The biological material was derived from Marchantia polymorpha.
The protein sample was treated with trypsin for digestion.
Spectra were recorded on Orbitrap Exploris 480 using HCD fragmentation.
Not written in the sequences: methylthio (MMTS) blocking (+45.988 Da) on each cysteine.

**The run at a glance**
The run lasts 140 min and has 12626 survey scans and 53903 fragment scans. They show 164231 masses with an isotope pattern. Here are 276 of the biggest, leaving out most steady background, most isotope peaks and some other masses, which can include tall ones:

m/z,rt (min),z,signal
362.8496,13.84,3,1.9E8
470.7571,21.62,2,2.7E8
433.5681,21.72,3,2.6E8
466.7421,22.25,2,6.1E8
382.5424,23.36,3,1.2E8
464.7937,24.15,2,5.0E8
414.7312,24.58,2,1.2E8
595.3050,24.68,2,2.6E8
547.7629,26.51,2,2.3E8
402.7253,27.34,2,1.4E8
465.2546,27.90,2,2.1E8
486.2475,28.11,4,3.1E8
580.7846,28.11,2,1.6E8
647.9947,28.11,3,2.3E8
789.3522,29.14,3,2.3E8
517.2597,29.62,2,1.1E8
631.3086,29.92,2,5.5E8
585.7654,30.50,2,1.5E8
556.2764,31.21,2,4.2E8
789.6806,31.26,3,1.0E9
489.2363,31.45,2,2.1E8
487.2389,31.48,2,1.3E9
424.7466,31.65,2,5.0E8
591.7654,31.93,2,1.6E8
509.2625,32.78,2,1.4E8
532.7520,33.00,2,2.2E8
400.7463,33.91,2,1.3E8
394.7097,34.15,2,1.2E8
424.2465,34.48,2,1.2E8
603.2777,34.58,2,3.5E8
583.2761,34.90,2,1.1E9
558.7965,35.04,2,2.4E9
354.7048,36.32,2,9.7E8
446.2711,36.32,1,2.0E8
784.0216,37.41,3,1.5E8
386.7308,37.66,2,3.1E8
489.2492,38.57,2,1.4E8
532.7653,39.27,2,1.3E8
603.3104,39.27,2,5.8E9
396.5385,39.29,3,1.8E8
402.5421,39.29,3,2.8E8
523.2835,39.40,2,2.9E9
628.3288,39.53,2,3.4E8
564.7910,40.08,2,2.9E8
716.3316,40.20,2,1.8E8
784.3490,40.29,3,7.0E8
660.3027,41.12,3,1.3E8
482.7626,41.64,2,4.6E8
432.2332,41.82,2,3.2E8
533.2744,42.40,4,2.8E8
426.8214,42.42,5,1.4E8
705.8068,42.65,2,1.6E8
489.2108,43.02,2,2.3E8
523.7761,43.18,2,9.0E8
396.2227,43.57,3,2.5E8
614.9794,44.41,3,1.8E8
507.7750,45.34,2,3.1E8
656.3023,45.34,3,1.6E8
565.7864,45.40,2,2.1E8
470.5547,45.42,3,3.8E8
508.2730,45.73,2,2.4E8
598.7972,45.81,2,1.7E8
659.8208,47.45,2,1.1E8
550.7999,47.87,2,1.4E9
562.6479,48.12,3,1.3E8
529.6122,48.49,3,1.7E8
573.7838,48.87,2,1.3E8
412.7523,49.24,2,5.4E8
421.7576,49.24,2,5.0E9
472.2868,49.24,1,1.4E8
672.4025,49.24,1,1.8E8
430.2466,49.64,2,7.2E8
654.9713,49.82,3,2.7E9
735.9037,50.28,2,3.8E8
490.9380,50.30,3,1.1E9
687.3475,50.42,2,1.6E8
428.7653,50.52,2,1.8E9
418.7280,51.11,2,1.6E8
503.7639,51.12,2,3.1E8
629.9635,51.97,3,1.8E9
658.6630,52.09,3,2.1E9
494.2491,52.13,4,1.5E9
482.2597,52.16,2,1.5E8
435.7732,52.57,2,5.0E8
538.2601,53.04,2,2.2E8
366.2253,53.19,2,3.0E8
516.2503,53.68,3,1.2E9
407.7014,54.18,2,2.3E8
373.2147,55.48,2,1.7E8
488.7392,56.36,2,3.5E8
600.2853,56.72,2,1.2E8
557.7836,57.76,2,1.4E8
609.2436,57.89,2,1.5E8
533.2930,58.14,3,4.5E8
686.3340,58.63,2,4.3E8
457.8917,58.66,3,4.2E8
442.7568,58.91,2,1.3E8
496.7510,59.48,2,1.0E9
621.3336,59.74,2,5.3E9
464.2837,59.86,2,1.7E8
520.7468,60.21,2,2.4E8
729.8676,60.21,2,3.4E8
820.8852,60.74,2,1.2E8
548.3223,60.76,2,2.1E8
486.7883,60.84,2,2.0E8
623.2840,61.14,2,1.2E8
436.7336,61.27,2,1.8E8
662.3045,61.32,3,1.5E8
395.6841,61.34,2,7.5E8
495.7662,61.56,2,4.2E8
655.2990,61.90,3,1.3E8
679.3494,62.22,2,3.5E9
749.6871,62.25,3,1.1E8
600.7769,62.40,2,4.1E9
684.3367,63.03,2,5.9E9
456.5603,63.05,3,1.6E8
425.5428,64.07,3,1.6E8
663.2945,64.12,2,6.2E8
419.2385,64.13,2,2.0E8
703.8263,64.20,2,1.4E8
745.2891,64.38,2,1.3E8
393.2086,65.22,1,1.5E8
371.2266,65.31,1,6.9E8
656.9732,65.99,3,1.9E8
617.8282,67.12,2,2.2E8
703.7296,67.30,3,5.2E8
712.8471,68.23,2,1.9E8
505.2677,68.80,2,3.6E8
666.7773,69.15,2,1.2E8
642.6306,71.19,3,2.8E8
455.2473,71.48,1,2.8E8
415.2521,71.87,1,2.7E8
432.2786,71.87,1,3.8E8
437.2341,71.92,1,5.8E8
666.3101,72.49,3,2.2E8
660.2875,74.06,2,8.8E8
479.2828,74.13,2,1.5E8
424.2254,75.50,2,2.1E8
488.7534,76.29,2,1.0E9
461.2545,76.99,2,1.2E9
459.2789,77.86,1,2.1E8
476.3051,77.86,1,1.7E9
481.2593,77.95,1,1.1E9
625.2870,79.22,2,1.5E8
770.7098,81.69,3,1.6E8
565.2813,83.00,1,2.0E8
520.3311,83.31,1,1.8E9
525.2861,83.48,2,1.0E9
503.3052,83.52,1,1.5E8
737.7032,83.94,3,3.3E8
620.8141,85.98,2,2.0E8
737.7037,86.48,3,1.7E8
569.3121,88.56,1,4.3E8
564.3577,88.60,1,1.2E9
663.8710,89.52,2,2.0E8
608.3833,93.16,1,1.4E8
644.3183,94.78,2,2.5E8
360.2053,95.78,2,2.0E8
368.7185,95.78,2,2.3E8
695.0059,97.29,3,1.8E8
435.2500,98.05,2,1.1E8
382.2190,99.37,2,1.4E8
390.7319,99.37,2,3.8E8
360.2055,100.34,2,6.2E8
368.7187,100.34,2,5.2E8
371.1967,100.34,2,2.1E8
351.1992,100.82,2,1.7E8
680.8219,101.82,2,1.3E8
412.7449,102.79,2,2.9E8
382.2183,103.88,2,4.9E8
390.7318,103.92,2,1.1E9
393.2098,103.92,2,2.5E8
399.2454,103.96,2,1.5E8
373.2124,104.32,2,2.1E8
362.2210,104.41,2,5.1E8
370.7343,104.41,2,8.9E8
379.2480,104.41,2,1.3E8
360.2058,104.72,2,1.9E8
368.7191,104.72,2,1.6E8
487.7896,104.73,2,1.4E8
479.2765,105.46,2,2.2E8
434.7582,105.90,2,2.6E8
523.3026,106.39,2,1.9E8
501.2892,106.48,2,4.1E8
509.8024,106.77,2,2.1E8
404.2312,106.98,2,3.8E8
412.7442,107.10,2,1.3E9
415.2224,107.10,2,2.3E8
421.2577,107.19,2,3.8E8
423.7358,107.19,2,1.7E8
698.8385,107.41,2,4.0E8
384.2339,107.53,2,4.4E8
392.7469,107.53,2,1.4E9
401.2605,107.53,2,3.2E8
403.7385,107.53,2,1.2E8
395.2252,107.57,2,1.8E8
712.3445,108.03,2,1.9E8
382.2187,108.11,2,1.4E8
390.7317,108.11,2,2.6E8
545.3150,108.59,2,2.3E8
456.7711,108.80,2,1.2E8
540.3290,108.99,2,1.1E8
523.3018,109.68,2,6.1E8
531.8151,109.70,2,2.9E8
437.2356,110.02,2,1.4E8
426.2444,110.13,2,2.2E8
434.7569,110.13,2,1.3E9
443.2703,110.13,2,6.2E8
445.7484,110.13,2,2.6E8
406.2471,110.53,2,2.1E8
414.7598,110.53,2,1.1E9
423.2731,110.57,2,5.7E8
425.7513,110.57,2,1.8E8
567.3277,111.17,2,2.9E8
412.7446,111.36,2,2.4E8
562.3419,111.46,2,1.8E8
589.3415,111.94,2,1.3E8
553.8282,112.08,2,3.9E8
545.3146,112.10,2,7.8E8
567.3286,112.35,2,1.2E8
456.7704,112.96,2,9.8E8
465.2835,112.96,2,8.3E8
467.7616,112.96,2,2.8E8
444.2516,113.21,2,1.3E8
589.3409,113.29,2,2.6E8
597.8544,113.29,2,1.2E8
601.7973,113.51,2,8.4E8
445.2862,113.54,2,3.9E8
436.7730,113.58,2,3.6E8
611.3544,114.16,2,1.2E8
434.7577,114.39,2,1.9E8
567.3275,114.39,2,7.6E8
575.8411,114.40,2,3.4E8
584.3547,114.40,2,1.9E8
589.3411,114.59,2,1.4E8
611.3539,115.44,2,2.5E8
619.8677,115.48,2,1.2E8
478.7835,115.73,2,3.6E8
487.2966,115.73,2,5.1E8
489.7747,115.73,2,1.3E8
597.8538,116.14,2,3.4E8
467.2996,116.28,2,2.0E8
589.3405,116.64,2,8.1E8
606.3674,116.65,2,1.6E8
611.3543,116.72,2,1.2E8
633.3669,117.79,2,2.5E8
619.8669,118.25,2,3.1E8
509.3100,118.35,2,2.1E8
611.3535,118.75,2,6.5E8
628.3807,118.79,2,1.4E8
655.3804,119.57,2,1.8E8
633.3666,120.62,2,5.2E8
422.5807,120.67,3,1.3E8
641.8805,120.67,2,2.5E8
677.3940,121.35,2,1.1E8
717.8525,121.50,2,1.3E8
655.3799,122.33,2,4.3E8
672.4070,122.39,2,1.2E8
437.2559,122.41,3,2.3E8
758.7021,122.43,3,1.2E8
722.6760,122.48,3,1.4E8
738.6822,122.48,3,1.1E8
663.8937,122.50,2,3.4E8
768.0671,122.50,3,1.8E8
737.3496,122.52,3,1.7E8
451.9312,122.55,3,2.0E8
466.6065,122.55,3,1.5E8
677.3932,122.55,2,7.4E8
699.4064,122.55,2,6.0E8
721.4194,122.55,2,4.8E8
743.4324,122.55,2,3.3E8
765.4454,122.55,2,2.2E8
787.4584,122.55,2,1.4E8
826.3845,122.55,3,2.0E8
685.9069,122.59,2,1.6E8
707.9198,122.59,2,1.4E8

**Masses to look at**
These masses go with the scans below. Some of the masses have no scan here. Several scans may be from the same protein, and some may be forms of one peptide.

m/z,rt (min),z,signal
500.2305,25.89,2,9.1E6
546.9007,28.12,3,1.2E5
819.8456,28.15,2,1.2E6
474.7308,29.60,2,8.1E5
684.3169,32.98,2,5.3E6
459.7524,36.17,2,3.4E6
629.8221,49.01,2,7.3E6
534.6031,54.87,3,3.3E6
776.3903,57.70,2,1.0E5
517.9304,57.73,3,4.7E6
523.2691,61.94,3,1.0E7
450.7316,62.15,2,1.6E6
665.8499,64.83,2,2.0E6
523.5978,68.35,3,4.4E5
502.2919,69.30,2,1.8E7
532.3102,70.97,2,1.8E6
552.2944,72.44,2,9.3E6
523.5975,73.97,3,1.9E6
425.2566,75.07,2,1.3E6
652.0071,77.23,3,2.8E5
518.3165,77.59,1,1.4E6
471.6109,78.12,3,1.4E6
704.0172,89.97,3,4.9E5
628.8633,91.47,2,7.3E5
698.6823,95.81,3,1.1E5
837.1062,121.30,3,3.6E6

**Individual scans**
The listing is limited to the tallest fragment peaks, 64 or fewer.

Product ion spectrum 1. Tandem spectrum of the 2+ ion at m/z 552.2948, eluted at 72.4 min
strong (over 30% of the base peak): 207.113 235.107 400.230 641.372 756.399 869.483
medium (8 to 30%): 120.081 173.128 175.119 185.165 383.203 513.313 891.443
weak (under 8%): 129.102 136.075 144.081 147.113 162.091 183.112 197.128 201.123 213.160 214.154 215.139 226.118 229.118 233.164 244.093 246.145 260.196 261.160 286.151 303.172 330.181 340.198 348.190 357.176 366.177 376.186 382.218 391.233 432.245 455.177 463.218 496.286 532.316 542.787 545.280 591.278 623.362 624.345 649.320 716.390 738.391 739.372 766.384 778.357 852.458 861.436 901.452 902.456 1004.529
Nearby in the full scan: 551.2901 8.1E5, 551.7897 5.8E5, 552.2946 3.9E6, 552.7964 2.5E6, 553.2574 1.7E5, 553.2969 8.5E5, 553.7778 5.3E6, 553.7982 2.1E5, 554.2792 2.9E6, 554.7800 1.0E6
Peptide matches: {"SFIDQLPQR": 0.99}
Marked peaks: a2+ (207.113), y6+ (756.399), y7+ (869.483), y3+ (400.230), y5+ (641.372), b2+ (235.107), y4+ (513.313), immonium F (120.081), y3-NH3+ (383.203), y1+ (175.119), int IDQ (357.176), y5-NH3+ (624.345), int DQ (244.093), int ID-CO (201.123), int ID (229.118), y6-NH3+ (739.372), int FI-CO (233.164), int PQ (226.118), b3+ (348.190), b4+ (463.218), y4-NH3+ (496.286), y2-NH3+ (286.151), b3-H2O+ (330.181), int FID (376.186), y7-NH3+ (852.458), int FI (261.160), y6-H2O+ (738.391), y3-H2O+ (382.218), b5+ (591.278)

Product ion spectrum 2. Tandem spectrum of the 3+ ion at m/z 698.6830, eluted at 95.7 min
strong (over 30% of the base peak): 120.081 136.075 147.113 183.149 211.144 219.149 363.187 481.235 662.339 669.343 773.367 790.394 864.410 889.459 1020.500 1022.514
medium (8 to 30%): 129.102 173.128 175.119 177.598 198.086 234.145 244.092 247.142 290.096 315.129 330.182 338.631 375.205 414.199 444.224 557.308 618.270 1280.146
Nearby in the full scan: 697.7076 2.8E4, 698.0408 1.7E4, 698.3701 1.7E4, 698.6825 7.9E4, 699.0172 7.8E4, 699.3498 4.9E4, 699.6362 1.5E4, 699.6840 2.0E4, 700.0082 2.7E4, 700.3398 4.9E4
Peptide matches: {"FVQSISSDPLMVQDAISEK": 0.99}
Marked peaks: y8+ (889.459), a2+ (219.149), y3+ (363.187), y9+ (1020.500), y7+ (790.394), immonium F (120.081), int PL-CO (183.149), int PL (211.144), y7-NH3+ (773.367), y1+ (147.113), b8+ (864.410), b4-H2O+ (444.224), int QDA (315.129), y1-H2O+ (129.102), b5-H2O+ (557.308), b2+ (247.142), int QD (244.092), int SSD (290.096), int VQDA (414.199), b3+ (375.205)

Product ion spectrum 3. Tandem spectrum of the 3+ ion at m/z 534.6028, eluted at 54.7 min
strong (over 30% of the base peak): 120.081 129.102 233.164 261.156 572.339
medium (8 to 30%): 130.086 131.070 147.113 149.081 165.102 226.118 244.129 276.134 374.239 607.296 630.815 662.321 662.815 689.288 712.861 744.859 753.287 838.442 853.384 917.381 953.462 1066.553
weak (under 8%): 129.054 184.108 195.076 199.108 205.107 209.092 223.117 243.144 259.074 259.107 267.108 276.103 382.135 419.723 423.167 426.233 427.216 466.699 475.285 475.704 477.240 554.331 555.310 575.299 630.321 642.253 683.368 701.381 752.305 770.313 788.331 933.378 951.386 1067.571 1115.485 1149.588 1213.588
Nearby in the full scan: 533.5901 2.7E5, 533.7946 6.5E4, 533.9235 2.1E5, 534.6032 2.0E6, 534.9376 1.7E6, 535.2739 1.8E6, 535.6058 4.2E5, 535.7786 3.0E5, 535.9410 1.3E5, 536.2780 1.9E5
Peptide matches: {"IFQM[Oxidation]IDHEPTINK": 0.99}
Marked peaks: immonium F (120.081), b2+ (261.156), a2+ (233.164), y1-H2O+ (129.102), y5+ (572.339), y1+ (147.113), int FQ (276.134), y2-NH3+ (244.129), b11-NH3++ (662.815), y1-NH3+ (130.086), y8+ (953.462), y7+ (838.442), y12-CH4SO++ (712.861), y12++ (744.859), y10++ (607.296), y9+ (1066.553), y3+ (374.239), b11-H2O++ (662.321), y10-CH4SO++ (575.299), y6+ (701.381), y10-CH4SO+ (1149.588), y6-H2O+ (683.368), int FQM[Oxidation] (423.167), int PT (199.108), int QM[Oxidation] (276.103), y7++ (419.723), int HE (267.108), y4+ (475.285), b2-H2O+ (243.144), int DHE (382.135), int PTIN (426.233), y5-H2O+ (554.331), y8++ (477.240), y5-NH3+ (555.310), y10+ (1213.588)

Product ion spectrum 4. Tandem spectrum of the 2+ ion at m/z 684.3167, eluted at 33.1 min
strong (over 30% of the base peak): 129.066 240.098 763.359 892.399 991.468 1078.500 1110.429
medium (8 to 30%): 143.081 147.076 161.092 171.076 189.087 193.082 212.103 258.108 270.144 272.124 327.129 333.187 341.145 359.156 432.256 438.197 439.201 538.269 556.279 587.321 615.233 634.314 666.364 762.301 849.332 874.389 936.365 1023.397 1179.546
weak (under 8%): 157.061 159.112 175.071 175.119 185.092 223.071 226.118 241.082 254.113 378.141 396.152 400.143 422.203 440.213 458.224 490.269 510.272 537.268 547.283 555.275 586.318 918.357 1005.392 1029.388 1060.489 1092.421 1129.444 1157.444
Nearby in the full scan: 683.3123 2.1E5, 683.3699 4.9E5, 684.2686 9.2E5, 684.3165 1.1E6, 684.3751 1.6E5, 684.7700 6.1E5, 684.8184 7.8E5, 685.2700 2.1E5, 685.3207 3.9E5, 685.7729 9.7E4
Peptide matches: {"STTSVEESDVGTR": 0.99}
Marked peaks: y8+ (892.399), y10+ (1078.500), y7+ (763.359), y9+ (991.468), y4+ (432.256), y6+ (634.314), b2+ (189.087), b2-H2O+ (171.076), b3-H2O+ (272.124), y11+ (1179.546), b4-H2O+ (359.156), a2+ (161.092), y3+ (333.187), y8-H2O+ (874.389), y1+ (175.119), y5+ (547.283), b5-H2O+ (458.224), y10-H2O+ (1060.489)

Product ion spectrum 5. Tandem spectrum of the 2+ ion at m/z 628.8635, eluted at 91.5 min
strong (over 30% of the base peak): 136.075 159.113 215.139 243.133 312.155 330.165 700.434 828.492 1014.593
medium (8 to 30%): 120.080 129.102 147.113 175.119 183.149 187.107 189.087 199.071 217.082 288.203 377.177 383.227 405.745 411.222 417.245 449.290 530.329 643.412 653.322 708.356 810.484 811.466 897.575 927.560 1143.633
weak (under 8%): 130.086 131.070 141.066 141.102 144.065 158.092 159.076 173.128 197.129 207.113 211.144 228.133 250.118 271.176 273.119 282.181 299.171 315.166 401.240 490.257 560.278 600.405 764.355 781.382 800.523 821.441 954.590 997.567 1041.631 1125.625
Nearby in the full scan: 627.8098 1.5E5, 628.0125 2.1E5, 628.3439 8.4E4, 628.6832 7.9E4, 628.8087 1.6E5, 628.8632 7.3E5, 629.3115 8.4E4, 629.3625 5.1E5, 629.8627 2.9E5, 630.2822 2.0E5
Peptide matches: {"LESVQGLIELR": 0.99}
Marked peaks: y7+ (828.492), y9+ (1014.593), y6+ (700.434), a2+ (215.139), b2+ (243.133), b3-H2O+ (312.155), int SV-CO (159.113), b3+ (330.165), y1+ (175.119), y8+ (927.560), y2+ (288.203), y7-NH3+ (811.466), y4+ (530.329), y10+ (1143.633), y3+ (417.245), int SV (187.107), y7-H2O++ (405.745), int ES-H2O (199.071), y5+ (643.412), int ES (217.082), y7-H2O+ (810.484), int ES-CO (189.087), b4-H2O+ (411.222), int VQ (228.133), y9-NH3+ (997.567), int SVQ (315.166), int QGL (299.171), y1-NH3+ (158.092), y10-H2O+ (1125.625), y2-NH3+ (271.176)

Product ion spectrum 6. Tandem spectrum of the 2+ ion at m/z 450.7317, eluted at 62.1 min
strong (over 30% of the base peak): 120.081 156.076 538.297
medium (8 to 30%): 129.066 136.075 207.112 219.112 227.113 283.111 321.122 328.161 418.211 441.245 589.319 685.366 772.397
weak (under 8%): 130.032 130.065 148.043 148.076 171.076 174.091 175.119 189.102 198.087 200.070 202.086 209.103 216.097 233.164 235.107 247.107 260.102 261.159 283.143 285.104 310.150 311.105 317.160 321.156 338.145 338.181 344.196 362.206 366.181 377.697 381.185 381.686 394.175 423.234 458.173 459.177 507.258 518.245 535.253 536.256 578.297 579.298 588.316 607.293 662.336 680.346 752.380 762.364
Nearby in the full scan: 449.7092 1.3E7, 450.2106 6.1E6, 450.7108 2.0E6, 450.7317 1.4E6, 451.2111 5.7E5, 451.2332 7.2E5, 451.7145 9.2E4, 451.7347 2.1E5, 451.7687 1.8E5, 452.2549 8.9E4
Peptide matches: {"GASFSLYR": 0.75}
Marked peaks: immonium F (120.081), y4+ (538.297), y6+ (772.397), immonium Y (136.075), y5+ (685.366), b2+ (129.066), y1+ (175.119), y2+ (338.181), b3+ (216.097), y6-H2O++ (377.697), y2-NH3+ (321.156), b3-H2O+ (198.087)

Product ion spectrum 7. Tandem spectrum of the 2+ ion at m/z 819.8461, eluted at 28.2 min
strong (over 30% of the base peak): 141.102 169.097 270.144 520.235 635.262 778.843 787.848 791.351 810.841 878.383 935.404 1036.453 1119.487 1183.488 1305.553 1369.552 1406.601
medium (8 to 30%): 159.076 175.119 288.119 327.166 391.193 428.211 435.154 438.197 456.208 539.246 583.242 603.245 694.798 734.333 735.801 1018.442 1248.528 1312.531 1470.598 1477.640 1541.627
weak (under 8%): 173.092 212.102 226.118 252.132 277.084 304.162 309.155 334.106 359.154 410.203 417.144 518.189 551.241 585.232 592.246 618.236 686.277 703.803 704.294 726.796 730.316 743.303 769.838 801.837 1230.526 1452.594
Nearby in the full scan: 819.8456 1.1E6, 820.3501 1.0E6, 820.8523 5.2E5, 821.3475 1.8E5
Peptide matches: {"PATGEM[Oxidation]TGSGVDESER": 0.99}
Marked peaks: y9+ (935.404), y10+ (1036.453), b2+ (169.097), a2+ (141.102), y11-CH4SO+ (1119.487), y4+ (520.235), y13-CH4SO+ (1305.553), precursor-CH4SO++ (787.848), y7+ (791.351), y14-CH4SO+ (1406.601), b3+ (270.144), y11+ (1183.488), y8+ (878.383), precursor-H2O++ (810.841), y13+ (1369.552), y5+ (635.262), y14+ (1470.598), y1+ (175.119), y3+ (391.193), y15-CH4SO+ (1477.640), b5+ (456.208), y12-CH4SO+ (1248.528), int TGE (288.119), b4+ (327.166), y10-H2O+ (1018.442), y15+ (1541.627), y12+ (1312.531), b6-CH4SO+ (539.246), a5+ (428.211), b6+ (603.245), int TGEM[Oxidation] (435.154), y6+ (734.333), y14++ (735.801), y11-H2O++ (583.242), int TG (159.076), b5-H2O+ (438.197), y14-H2O++ (726.796), int AT (173.092), y14-CH4SO++ (703.803), b4-H2O+ (309.155), int GEM[Oxidation] (334.106), b7+ (704.294), b7-H2O+ (686.277), int EM[Oxidation] (277.084), y2+ (304.162), b6-H2O+ (585.232), y11++ (592.246), b3-H2O+ (252.132), int ATGE (359.154), y5-NH3+ (618.236), b8-H2O+ (743.303), y14-H2O+ (1452.594)

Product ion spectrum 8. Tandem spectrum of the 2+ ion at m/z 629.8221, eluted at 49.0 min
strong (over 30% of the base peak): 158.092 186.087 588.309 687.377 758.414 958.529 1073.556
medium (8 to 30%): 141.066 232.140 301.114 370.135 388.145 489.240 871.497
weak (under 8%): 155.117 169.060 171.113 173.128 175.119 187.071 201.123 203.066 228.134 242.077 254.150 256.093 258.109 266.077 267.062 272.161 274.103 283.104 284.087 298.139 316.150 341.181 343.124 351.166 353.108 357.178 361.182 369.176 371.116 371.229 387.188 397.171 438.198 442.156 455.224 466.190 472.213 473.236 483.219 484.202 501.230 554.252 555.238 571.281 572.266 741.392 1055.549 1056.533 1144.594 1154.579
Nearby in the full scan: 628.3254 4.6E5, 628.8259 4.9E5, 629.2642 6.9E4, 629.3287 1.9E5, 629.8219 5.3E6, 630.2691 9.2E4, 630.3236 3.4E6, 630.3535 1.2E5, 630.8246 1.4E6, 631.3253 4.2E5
Peptide matches: {"NADSIAVVQEGR": 0.99}
Marked peaks: y7+ (758.414), b2+ (186.087), y10+ (1073.556), y6+ (687.377), a2+ (158.092), y5+ (588.309), y9+ (958.529), y8+ (871.497), b4-H2O+ (370.135), b4+ (388.145), y4+ (489.240), y2+ (232.140), b3+ (301.114), b2-NH3+ (169.060), y1+ (175.119), b3-NH3+ (284.087), int DS (203.066), y3+ (361.182), b4-NH3+ (371.116), y10-H2O+ (1055.549), int DSI-H2O (298.139), y4-NH3+ (472.213), b5-H2O+ (483.219), b3-H2O+ (283.104), int ADS-H2O (256.093), int SI-CO (173.128), int SIA-H2O (254.150), int ADS (274.103), b6-NH3+ (555.238), int ADSI (387.188), b6+ (572.266), int VQ (228.134), a5+ (473.236), y5-NH3+ (571.281), int DSI (316.150), int SI (201.123), b5+ (501.230), int SIA (272.161), y11+ (1144.594), b6-H2O+ (554.252), y7-NH3+ (741.392), b5-NH3+ (484.202), int AD (187.071), y10-NH3+ (1056.533), int AV (171.113), int SIAV (371.229), int VQE (357.178), int QE (258.109)

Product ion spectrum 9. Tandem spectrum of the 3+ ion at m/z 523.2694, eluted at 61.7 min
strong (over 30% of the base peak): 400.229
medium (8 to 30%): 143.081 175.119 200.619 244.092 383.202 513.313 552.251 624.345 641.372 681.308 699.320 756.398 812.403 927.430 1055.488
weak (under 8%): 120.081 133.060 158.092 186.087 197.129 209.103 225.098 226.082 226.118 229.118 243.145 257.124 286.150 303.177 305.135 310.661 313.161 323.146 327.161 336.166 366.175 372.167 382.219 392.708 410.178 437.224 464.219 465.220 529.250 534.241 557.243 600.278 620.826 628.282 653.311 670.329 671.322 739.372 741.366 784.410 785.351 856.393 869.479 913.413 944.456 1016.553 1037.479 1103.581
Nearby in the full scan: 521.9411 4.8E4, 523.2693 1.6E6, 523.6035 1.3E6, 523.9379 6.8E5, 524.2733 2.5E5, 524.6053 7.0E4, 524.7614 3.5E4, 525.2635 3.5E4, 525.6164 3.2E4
Compared with scan 1, the neutral mass is about 464.21 Da heavier. The peaks in common include that scan's y1+, y3+, y4+, y5+, y6+ and y7+. Shifted by that mass: that scan's b2+ to 699.320 (b7+ here), b3+ to 812.403 (b8+ here), b4+ to 927.430 (b9+ here), b5+ to 1055.488 (b10+ here).
Peptide matches: {"AANAHSFIDQLPQR": 0.99}
Marked peaks: y3+ (400.229), y1+ (175.119), y3++ (200.619), y4+ (513.313), b7+ (699.320), y5+ (641.372), y6+ (756.398), b9+ (927.430), b7-H2O+ (681.308), y3-NH3+ (383.202), b8+ (812.403), b10+ (1055.488), y5-NH3+ (624.345), b2+ (143.081), b6+ (552.251), int DQ (244.092), b5+ (465.220), y2+ (303.177), y9+ (1103.581), int PQ (226.118), a5+ (437.224), a7+ (671.322), b6-H2O+ (534.241), y2-NH3+ (286.150), int HS (225.098), int NAH (323.146), y3-H2O+ (382.219), b9++ (464.219), y7+ (869.479), y8+ (1016.553), immonium F (120.081), a8+ (784.410), y1-NH3+ (158.092), b3+ (257.124), int AH (209.103), int NAHS (410.178), b10-H2O+ (1037.479), int ID (229.118), int HSF (372.167), y6-NH3+ (739.372), y10++ (620.826), int AN (186.087)

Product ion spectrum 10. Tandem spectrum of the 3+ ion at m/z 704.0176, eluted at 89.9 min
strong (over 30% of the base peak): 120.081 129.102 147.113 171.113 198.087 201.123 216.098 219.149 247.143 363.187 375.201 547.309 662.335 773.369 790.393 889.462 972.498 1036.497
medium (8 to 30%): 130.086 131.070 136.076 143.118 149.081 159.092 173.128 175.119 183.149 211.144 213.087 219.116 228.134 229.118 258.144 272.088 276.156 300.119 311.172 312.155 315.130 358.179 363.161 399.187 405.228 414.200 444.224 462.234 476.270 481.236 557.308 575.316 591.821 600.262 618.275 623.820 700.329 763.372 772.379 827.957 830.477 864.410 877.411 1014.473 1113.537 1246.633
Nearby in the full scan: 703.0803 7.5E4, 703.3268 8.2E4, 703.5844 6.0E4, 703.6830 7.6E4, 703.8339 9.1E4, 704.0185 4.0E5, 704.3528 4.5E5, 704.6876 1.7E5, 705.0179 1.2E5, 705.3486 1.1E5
Against scan 2, this peptide measures about 16.00 Da heavier. The peaks in common include scan 2's b2+, b3+, b8+, y1+, y3+, y7+ and y8+. Shifted by that mass: that scan's y9+ to 1036.497.
Peptide matches: {"FVQSISSDPLM[Oxidation]VQDAISEK": 0.99}
Marked peaks: immonium F (120.081), y8+ (889.462), a2+ (219.149), y3+ (363.187), y9+ (1036.497), y7+ (790.393), y6+ (662.335), y9-CH4SO+ (972.498), b2+ (247.143), y1-H2O+ (129.102), y1+ (147.113), int SI (201.123), b3+ (375.201), int QS (216.098), y5+ (547.309), y7-NH3+ (773.369), int QS-H2O (198.087), y11++ (623.820), int SI-CO (173.128), b3-NH3+ (358.179), b4-H2O+ (444.224), y1-NH3+ (130.086), int PL (211.144), int PL-CO (183.149), b8+ (864.410), b5-H2O+ (557.308), b4+ (462.234), int QDA (315.130), y4+ (476.270), y11+ (1246.633), int VQ (228.134), y2-H2O+ (258.144), y2+ (276.156), int PLM[Oxidation]VQD (700.329), y11-CH4SO++ (591.821), y7-H2O+ (772.379), int SDP (300.119), int VQDA (414.200), b5+ (575.316), int DP (213.087)

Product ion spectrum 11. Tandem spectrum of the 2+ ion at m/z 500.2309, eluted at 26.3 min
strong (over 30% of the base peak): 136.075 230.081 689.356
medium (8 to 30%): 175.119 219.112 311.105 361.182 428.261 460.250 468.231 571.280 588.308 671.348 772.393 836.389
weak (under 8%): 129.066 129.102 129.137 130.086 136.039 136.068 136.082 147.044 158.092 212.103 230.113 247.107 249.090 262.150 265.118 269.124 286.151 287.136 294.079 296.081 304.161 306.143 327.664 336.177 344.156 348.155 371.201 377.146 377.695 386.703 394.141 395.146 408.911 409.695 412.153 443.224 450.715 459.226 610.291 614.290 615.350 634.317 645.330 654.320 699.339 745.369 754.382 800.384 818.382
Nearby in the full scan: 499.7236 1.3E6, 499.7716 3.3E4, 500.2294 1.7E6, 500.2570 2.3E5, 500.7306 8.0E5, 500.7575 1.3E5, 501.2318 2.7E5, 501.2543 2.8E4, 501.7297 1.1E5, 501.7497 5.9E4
Peptide matches: {"YM[Oxidation]TQVGER": 0.99}
Marked peaks: y6+ (689.356), immonium Y (136.075), y4+ (460.250), y3+ (361.182), y5+ (588.308), y7-CH4SO+ (772.393), y1+ (175.119), b2+ (311.105), y7+ (836.389), y6-H2O+ (671.348), precursor-CH4SO++ (468.231), y5-NH3+ (571.280), b2-CH4SO+ (247.107), int TQ (230.113), y7-H2O++ (409.695), y3-NH3+ (344.156), y1-NH3+ (158.092), int TQ-H2O (212.103), y4-NH3+ (443.224), b3+ (412.153), y7-H2O+ (818.382), y2+ (304.161), b3-CH4SO+ (348.155), y2-H2O+ (286.151), y2-NH3+ (287.136), y6-H2O++ (336.177), int M[Oxidation]T (249.090), int M[Oxidation]TQ (377.146), b3-H2O+ (394.141)

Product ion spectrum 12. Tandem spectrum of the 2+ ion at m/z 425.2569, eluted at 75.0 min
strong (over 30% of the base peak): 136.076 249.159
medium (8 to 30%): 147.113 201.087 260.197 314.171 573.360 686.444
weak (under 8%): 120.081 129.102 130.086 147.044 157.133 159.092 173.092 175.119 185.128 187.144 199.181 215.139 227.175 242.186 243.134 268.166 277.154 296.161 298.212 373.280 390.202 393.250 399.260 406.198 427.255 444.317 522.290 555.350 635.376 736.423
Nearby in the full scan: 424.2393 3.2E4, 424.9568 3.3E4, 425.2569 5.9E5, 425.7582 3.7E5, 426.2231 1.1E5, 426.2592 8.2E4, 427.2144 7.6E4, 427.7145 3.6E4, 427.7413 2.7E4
Peptide matches: {"YLEALLK": 0.98}
Marked peaks: immonium Y (136.076), a2+ (249.159), y5+ (573.360), int LEA (314.171), y6+ (686.444), y2+ (260.197), y1+ (147.113), int EA (201.087), y4+ (444.317), y1-H2O+ (129.102), int LEAL (427.255), y5-H2O+ (555.350), y1-NH3+ (130.086), b2+ (277.154), int LE (243.134), y3+ (373.280), int LE-CO (215.139), int LEA-H2O (296.161), y2-H2O+ (242.186), int EA-CO (173.092), int ALL (298.212), int AL (185.128), int LL (227.175), b3+ (406.198), int LL-CO (199.181), int AL-CO (157.133)

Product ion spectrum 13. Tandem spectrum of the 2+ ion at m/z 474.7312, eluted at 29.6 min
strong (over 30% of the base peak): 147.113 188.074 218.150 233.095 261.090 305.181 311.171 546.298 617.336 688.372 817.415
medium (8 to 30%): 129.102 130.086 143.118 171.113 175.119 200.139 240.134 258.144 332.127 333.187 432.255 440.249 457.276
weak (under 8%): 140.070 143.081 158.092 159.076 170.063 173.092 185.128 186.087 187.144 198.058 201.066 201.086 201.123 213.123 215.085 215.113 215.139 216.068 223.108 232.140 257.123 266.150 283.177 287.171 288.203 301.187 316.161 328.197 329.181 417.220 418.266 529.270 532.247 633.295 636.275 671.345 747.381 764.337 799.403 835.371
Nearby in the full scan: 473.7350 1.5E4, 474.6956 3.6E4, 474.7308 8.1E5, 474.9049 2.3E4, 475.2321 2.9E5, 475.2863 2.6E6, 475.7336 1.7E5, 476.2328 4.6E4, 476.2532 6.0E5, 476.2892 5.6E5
Peptide matches: {"MEAANVTGR": 0.99}
Marked peaks: y7+ (688.372), a2+ (233.095), b2+ (261.090), y8+ (817.415), y6+ (617.336), y5+ (546.298), int VTG-H2O (240.134), int VTG (258.144), y3+ (333.187), b3+ (332.127), y4+ (432.255), y1+ (175.119), y8-H2O+ (799.403), y3-NH3+ (316.161), int AAN (257.123), y2+ (232.140), int TG (159.076), y5-NH3+ (529.270), int AN (186.087), int AA (143.081), y7-NH3+ (671.345), y1-NH3+ (158.092), int EA (201.086), int VT (201.123), y2-NH3+ (215.113), int EA-CO (173.092)

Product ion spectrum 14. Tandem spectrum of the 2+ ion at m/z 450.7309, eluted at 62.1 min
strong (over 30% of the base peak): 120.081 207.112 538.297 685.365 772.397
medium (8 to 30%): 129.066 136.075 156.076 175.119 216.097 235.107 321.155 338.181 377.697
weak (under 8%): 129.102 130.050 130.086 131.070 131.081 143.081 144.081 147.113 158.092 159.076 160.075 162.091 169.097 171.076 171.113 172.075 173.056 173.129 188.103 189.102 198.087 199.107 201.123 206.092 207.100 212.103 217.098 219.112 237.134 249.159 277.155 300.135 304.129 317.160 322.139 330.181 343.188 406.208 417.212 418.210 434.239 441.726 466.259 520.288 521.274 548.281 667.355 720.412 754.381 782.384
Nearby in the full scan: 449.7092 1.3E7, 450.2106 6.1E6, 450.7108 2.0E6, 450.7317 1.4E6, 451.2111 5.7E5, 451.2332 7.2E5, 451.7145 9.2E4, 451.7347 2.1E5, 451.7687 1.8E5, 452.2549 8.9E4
Peptide matches: {"GASFSLYR": 0.85}
Marked peaks: y4+ (538.297), int SF-CO (207.112), y6+ (772.397), immonium F (120.081), y5+ (685.365), b2+ (129.066), y1+ (175.119), immonium Y (136.075), y2-NH3+ (321.155), y2+ (338.181), int SF (235.107), b3+ (216.097), y6-H2O++ (377.697), b3-H2O+ (198.087), y6-H2O+ (754.381), y1-NH3+ (158.092), int SFS-H2O (304.129), int SFS (322.139), int SL-CO (173.129), int AS (159.076), int SF-H2O (217.098), int SL (201.123), y4-NH3+ (521.274), y4-H2O+ (520.288), y3-NH3+ (434.239), y5++ (343.188), y5-H2O+ (667.355), a3+ (188.103), precursor-H2O++ (441.726), int LY-CO (249.159), int AS-CO (131.081), int LY (277.155)

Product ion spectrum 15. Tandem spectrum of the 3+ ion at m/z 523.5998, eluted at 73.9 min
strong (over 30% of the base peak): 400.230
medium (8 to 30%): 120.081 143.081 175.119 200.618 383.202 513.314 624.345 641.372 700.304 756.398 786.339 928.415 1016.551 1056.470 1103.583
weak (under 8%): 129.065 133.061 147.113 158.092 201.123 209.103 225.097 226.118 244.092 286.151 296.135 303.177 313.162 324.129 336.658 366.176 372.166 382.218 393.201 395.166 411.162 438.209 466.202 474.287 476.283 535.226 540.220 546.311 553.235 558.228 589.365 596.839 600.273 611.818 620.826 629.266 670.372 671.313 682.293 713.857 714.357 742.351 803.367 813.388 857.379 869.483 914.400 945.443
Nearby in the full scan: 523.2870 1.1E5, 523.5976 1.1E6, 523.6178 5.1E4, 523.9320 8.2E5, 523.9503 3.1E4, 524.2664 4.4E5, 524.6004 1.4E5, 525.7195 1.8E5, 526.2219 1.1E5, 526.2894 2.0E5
Relative to scan 9, the neutral mass is about 0.99 Da heavier. Recurring here: scan 9's y3++, y4+, y5+, y6+, y7+, y8+, y9+ and y10++. Shifted by that mass: that scan's b5+ to 466.202, b6+ to 553.235, b7+ to 700.304, b8+ to 813.388, b9+ to 928.415.
Peptide matches: {"AAN[Deamidated]AHSFIDQLPQR": 0.95}
Marked peaks: y3+ (400.230), y1+ (175.119), y4+ (513.314), y5+ (641.372), y6+ (756.398), b2+ (143.081), y9+ (1103.583), y3++ (200.618), b9+ (928.415), b10+ (1056.470), y3-NH3+ (383.202), y5-NH3+ (624.345), immonium F (120.081), y8+ (1016.551), b7+ (700.304), int DQ (244.092), y2+ (303.177), int N[Deamidated]AH (324.129), b8+ (813.388), y7+ (869.483), int PQ (226.118), int AHS (296.135), int N[Deamidated]AHS (411.162), b7-H2O+ (682.293), b5+ (466.202), int AH (209.103), int HS (225.097), b6+ (553.235), y2-NH3+ (286.151), y10++ (620.826), y10-H2O++ (611.818), a5+ (438.209), y12++ isotope (714.357), y3-H2O+ (382.218), y12++ (713.857), y1-NH3+ (158.092), int AN[Deamidated]AH (395.166), b6-H2O+ (535.226), int HSF (372.166)

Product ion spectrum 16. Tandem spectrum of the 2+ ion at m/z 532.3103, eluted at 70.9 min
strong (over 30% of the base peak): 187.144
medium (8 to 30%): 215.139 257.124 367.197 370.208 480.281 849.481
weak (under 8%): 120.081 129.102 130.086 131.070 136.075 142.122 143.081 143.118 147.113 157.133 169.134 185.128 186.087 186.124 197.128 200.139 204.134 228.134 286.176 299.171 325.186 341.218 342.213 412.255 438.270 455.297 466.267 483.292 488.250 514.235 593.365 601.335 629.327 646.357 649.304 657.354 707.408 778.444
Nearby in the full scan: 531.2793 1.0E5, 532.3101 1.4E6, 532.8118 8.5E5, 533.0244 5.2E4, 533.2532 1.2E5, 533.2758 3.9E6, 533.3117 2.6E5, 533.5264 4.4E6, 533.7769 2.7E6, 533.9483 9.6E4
Peptide matches: {"TIAANILYGK": 0.99}
Marked peaks: a2+ (187.144), y8+ (849.481), b2+ (215.139), y3+ (367.197), int IAAN (370.208), int AAN (257.124), y4+ (480.281), y2+ (204.134), y7+ (778.444), immonium Y (136.075), int ANI (299.171), y1+ (147.113), y6+ (707.408), y1-H2O+ (129.102), b3+ (286.176), y5+ (593.365), int ANIL (412.255), int NI (228.134), int AN (186.087), int NIL (341.218), y1-NH3+ (130.086), int NI-CO (200.139), int IA (185.128), int AA (143.081), b2-H2O+ (197.128), y2-H2O+ (186.124), int IA-CO (157.133)

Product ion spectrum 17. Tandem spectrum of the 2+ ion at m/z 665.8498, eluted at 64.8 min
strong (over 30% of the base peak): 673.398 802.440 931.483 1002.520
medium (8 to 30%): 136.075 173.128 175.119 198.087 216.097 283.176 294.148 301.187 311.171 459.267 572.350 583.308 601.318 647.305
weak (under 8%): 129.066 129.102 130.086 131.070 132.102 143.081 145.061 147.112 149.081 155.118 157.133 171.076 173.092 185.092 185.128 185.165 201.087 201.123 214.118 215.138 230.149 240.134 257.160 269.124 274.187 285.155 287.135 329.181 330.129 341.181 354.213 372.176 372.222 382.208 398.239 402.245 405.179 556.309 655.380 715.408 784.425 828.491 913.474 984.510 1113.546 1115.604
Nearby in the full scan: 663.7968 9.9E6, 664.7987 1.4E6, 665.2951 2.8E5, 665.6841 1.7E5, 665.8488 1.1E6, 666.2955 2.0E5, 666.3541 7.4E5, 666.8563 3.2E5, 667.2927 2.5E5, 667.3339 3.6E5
Peptide matches: {"AGSIAEETIGQVR": 0.99}
Marked peaks: y9+ (1002.520), y8+ (931.483), y7+ (802.440), y6+ (673.398), y4+ (459.267), b3+ (216.097), y5+ (572.350), int SI-CO (173.128), y1+ (175.119), a4+ (301.187), b4-H2O+ (311.171), b3-H2O+ (198.087), y7-H2O+ (784.425), y8-H2O+ (913.474), int AE (201.087), int IGQV (398.239), b4+ (329.181), int SI (201.123), y9-H2O+ (984.510), b5-H2O+ (382.208), y10+ (1115.604), b2+ (129.066), int IA (185.128), y2+ (274.187), int GQV (285.155), int AE-CO (173.092), int IA-CO (157.133), y3+ (402.245), int GS (145.061), int TI (215.138), int AEE (330.129), y2-NH3+ (257.160)

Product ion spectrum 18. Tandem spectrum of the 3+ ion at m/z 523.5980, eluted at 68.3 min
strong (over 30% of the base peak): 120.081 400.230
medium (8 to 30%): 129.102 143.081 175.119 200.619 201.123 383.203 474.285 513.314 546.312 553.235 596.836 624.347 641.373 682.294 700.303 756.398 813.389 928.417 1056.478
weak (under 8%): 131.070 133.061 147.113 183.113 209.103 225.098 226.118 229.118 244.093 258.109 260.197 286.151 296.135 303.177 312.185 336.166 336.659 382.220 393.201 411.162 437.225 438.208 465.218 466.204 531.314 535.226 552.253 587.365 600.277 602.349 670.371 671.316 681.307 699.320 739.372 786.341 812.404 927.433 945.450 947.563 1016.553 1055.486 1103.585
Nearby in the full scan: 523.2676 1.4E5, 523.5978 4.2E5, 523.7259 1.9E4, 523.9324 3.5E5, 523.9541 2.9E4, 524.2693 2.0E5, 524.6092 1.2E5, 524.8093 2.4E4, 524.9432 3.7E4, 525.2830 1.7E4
Same precursor as scan 15, but 6 min earlier. Recurring here: that scan's y2+, y3+, y3++, y4+, y5+, y6+, y8+ and y9+.
Peptide matches: {"AAN[Deamidated]AHSFIDQLPQR": 0.98}
Marked peaks: y3+ (400.230), immonium F (120.081), y1+ (175.119), y4+ (513.314), y5+ (641.373), y3++ (200.619), y6+ (756.398), int ID-CO (201.123), b2+ (143.081), b7+ (700.303), b9+ (928.417), y5-NH3+ (624.347), y3-NH3+ (383.203), b8+ (813.389), b7-H2O+ (682.294), b10+ (1056.478), b6+ (553.235), int PQ (226.118), y9+ (1103.585), int DQ (244.093), a5+ (438.208), int HS (225.098), y3-H2O+ (382.220), y2-NH3+ (286.151), b5+ (466.204), int ID (229.118), y8+ (1016.553), y2+ (303.177), y6-NH3+ (739.372), int AHS (296.135), b6-H2O+ (535.226), int AH (209.103), b3+ (258.109), int N[Deamidated]AHS (411.162)

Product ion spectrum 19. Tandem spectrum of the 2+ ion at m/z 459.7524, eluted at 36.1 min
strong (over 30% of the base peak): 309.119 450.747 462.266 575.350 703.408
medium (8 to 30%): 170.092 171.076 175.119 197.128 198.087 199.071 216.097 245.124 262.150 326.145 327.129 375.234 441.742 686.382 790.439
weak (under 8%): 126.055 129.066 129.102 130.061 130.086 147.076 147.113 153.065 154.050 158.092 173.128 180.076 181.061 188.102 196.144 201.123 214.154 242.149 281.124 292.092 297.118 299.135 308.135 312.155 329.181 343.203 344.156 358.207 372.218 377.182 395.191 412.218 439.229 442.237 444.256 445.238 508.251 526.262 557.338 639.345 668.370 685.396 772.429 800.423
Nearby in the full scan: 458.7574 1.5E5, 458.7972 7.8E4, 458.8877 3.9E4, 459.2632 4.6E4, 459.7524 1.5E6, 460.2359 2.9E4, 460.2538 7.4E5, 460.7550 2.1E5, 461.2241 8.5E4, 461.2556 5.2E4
Peptide matches: {"QSQISLSR": 0.99}
Marked peaks: y4+ (462.266), y5+ (575.350), precursor-H2O++ (450.747), y6+ (703.408), b2-H2O+ (198.087), y7+ (790.439), b3-NH3+ (327.129), y6-NH3+ (686.382), y2+ (262.150), y3+ (375.234), y1+ (175.119), b2+ (216.097), y2-NH3+ (245.124), b3-H2O+ (326.145), b2-NH3+ (199.071), y6-H2O++ (343.203), a2+ (188.102), y7-H2O+ (772.429), y1-NH3+ (158.092), int IS (201.123), y4-H2O+ (444.256), y4-NH3+ (445.238), b3+ (344.156), int IS-CO (173.128), y6-H2O+ (685.396), b4-H2O+ (439.229), int QI-CO (214.154), y5-H2O+ (557.338), y3-NH3+ (358.207), int SQI (329.181), b5-H2O+ (526.262), int QI (242.149), b6-H2O+ (639.345)

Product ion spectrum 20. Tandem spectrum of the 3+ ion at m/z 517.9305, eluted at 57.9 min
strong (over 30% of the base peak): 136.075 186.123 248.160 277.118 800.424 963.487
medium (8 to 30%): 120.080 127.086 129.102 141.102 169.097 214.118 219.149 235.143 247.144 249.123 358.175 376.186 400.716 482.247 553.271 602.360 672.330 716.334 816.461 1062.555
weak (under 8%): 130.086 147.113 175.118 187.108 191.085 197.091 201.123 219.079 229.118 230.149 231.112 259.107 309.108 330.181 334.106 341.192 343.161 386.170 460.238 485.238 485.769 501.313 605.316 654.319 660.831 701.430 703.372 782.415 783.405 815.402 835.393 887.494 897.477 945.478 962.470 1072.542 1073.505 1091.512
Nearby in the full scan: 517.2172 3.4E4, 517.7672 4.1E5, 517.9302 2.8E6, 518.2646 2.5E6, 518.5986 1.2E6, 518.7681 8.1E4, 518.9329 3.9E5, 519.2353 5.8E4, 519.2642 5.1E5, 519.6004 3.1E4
Peptide matches: {"NVEFVYPSRPDTK": 0.99}
Marked peaks: a2+ (186.123), y7+ (800.424), y8+ (963.487), immonium Y (136.075), int EF (277.118), y2+ (248.160), int EF-CO (249.123), b2+ (214.118), y7++ (400.716), immonium F (120.080), int PSRPD (553.271), y8++ (482.247), int FV-CO (219.149), y9+ (1062.555), int VEF (376.186), y1-H2O+ (129.102), int VEF-H2O (358.175), int FV (247.144), y1+ (147.113), int EF-H2O (259.107), y7-H2O+ (782.415), y6+ (703.372), b3+ (343.161), b2-NH3+ (197.091), y1-NH3+ (130.086), y7-NH3+ (783.405), int VE (229.118), y2-H2O+ (230.149), int VE-CO (201.123), int PSR (341.192), y4+ (460.238), y8-H2O+ (945.478), int PSRPDT (654.319), y10++ (605.316), y11-H2O++ (660.831)

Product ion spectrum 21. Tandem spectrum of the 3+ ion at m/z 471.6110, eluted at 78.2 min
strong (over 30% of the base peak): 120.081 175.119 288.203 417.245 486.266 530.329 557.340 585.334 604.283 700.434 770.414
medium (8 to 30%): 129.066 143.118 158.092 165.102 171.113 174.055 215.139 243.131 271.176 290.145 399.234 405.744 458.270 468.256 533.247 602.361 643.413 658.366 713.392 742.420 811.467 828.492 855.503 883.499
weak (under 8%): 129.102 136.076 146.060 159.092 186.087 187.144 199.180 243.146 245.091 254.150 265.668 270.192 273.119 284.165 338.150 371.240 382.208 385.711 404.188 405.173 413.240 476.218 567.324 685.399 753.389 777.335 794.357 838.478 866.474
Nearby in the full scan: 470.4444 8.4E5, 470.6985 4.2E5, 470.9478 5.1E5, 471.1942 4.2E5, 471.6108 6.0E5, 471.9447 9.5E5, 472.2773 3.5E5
Relative to scan 5, this peptide measures about 156.10 Da heavier. The peaks in common include scan 5's y1+, y2+, y3+, y4+, y5+, y6+ and y7+. Moved by the same mass: that scan's b2+ to 399.234 (b3+ here), b3+ to 486.266 (b4+ here).
Peptide matches: {"RLESVQGLIELR": 0.99}
Marked peaks: b4+ (486.266), y6+ (700.434), y4+ (530.329), b5+ (585.334), y1+ (175.119), a5+ (557.340), y2+ (288.203), y3+ (417.245), b7+ (770.414), y7-NH3+ (811.467), b4-H2O+ (468.256), b3+ (399.234), y7+ (828.492), int GL-CO (143.118), y1-NH3+ (158.092), y7-H2O++ (405.744), y5+ (643.413), a7+ (742.420), a4+ (458.270), b6+ (713.392), a8+ (855.503), int LE-CO (215.139), y2-NH3+ (271.176), b8+ (883.499), int GL (171.113), int LE (243.131), b3-NH3+ (382.208), y4++ (265.668), b5-H2O+ (567.324), b7-NH3+ (753.389), b2+ (270.192), b7++ (385.711), int QG (186.087), b8-NH3+ (866.474), b5-H2O++ (284.165), a6+ (685.399), int GLIE (413.240), a3+ (371.240)

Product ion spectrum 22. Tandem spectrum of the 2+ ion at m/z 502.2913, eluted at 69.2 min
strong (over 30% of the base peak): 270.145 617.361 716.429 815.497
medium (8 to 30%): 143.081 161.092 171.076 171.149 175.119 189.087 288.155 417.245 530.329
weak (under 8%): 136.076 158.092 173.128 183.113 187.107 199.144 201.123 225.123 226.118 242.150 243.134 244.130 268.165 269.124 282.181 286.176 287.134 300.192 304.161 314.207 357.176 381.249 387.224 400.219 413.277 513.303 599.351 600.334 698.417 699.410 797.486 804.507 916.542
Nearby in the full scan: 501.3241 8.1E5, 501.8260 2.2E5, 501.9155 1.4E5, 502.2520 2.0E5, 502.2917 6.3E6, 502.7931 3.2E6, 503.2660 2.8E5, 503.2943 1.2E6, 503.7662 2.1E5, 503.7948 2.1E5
Peptide matches: {"STVVSLIER": 0.98}
Marked peaks: y5+ (617.361), y6+ (716.429), y7+ (815.497), b3-H2O+ (270.145), b2+ (189.087), y1+ (175.119), a2+ (161.092), b2-H2O+ (171.076), int VV-CO (171.149), y4+ (530.329), y3+ (417.245), b3+ (288.155), int VV (199.144), int TV-CO (173.128), int TV (201.123), y2-NH3+ (287.134), y3-NH3+ (400.219), y2+ (304.161), int TVV-H2O (282.181), int IE (243.134), y6-H2O+ (698.417), int IE-H2O (225.123), int TVV (300.192), int VS (187.107), y5-NH3+ (600.334), int SLI (314.207), y1-NH3+ (158.092), y5-H2O+ (599.351), b4+ (387.224), int VVS (286.176), int TV-H2O (183.113), y7-H2O+ (797.486), int VVS-H2O (268.165), y4-NH3+ (513.303), y8+ (916.542), int VSLI (413.277)

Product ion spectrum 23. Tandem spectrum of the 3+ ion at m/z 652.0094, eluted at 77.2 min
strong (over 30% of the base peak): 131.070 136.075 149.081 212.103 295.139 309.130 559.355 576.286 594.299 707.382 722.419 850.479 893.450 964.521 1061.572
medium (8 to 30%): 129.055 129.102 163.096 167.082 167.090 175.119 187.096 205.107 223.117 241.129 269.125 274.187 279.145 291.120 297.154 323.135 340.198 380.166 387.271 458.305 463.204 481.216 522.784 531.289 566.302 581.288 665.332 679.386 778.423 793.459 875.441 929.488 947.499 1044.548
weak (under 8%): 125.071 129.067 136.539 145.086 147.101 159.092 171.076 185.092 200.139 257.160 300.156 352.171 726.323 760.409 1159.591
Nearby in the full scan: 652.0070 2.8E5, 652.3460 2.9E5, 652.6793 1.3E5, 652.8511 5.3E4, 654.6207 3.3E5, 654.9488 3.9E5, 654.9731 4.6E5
Peptide matches: {"GNHATLIADPNGAYTALVR": 0.99}
Marked peaks: y6+ (722.419), y8+ (850.479), y5+ (559.355), b6+ (594.299), y9+ (964.521), b7+ (707.382), immonium Y (136.075), b6-H2O+ (576.286), int PN (212.103), b9+ (893.450), b3+ (309.130), y10+ (1061.572), y4+ (458.305), y1+ (175.119), y7+ (793.459), b4+ (380.166), int PNG (269.125), y10-NH3+ (1044.548), y9-NH3+ (947.499), b5+ (481.216), b8+ (778.423), b3-H2O+ (291.120), a7+ (679.386), y3+ (387.271), b9-H2O+ (875.441), a6+ (566.302), y10++ (531.289), y2+ (274.187), b5-H2O+ (463.204), b12++ (581.288), b8-H2O+ (760.409), a4+ (352.171), int IAD (300.156), y2-NH3+ (257.160), int GA (129.067)

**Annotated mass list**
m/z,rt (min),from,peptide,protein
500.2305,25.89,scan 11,YM[Oxidation]TQVGER,Uncharacterized protein (A0AAF6AZU5)
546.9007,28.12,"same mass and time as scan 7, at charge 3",PATGEM[Oxidation]TGSGVDESER,Uncharacterized protein (A0AAF6AZU5)
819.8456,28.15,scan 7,PATGEM[Oxidation]TGSGVDESER,Uncharacterized protein (A0AAF6AZU5)
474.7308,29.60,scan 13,MEAANVTGR,Uncharacterized protein (A0AAF6AZU5)
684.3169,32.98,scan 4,STTSVEESDVGTR,Uncharacterized protein (A0AAF6AZU5)
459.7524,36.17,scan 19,QSQISLSR,Uncharacterized protein (A0AAF6AZU5)
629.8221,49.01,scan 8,NADSIAVVQEGR,Uncharacterized protein (A0AAF6AZU5)
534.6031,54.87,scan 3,IFQM[Oxidation]IDHEPTINK,Uncharacterized protein (A0AAF6AZU5)
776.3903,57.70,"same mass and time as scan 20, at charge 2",NVEFVYPSRPDTK,Uncharacterized protein (A0AAF6AZU5)
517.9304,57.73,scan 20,NVEFVYPSRPDTK,Uncharacterized protein (A0AAF6AZU5)
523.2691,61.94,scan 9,AANAHSFIDQLPQR,Uncharacterized protein (A0AAF6AZU5)
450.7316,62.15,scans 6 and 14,GASFSLYR,Uncharacterized protein (A0AAF6AZU5)
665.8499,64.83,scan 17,AGSIAEETIGQVR,Uncharacterized protein (A0AAF6AZU5)
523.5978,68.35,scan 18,AAN[Deamidated]AHSFIDQLPQR,Uncharacterized protein (A0AAF6AZU5)
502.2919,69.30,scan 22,STVVSLIER,Uncharacterized protein (A0AAF6AZU5)
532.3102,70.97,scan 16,TIAANILYGK,Uncharacterized protein (A0AAF6AZU5)
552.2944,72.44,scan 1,SFIDQLPQR,Uncharacterized protein (A0AAF6AZU5)
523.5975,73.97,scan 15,AAN[Deamidated]AHSFIDQLPQR,Uncharacterized protein (A0AAF6AZU5)
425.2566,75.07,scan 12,YLEALLK,Uncharacterized protein (A0AAF6AZU5)
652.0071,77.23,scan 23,GNHATLIADPNGAYTALVR,Uncharacterized protein (A0AAF6AZU5)
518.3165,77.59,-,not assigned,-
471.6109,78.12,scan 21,RLESVQGLIELR,Uncharacterized protein (A0AAF6AZU5)
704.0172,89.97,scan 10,FVQSISSDPLM[Oxidation]VQDAISEK,Uncharacterized protein (A0AAF6AZU5)
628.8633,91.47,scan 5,LESVQGLIELR,Uncharacterized protein (A0AAF6AZU5)
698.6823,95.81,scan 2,FVQSISSDPLMVQDAISEK,Uncharacterized protein (A0AAF6AZU5)
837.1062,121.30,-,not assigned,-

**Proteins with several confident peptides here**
- Scans 1, 2, 3, 4, 5, 7, 8, 9, 10, 11, 12, 13, 14, 15, 16, 17, 18, 19, 20, 21, 22 and 23: 19 peptides of Uncharacterized protein (Mp_3g11830, A0AAF6AZU5). These scans cover residues 2-26, 168-174, 189-207, 268-280, 383-395, 402-426, 452-460, 501-510, 524-545, 612-623, 628-646, 668-675, 688-695 and 701-713 of its 1309 residues. Scan 6 may belong here too.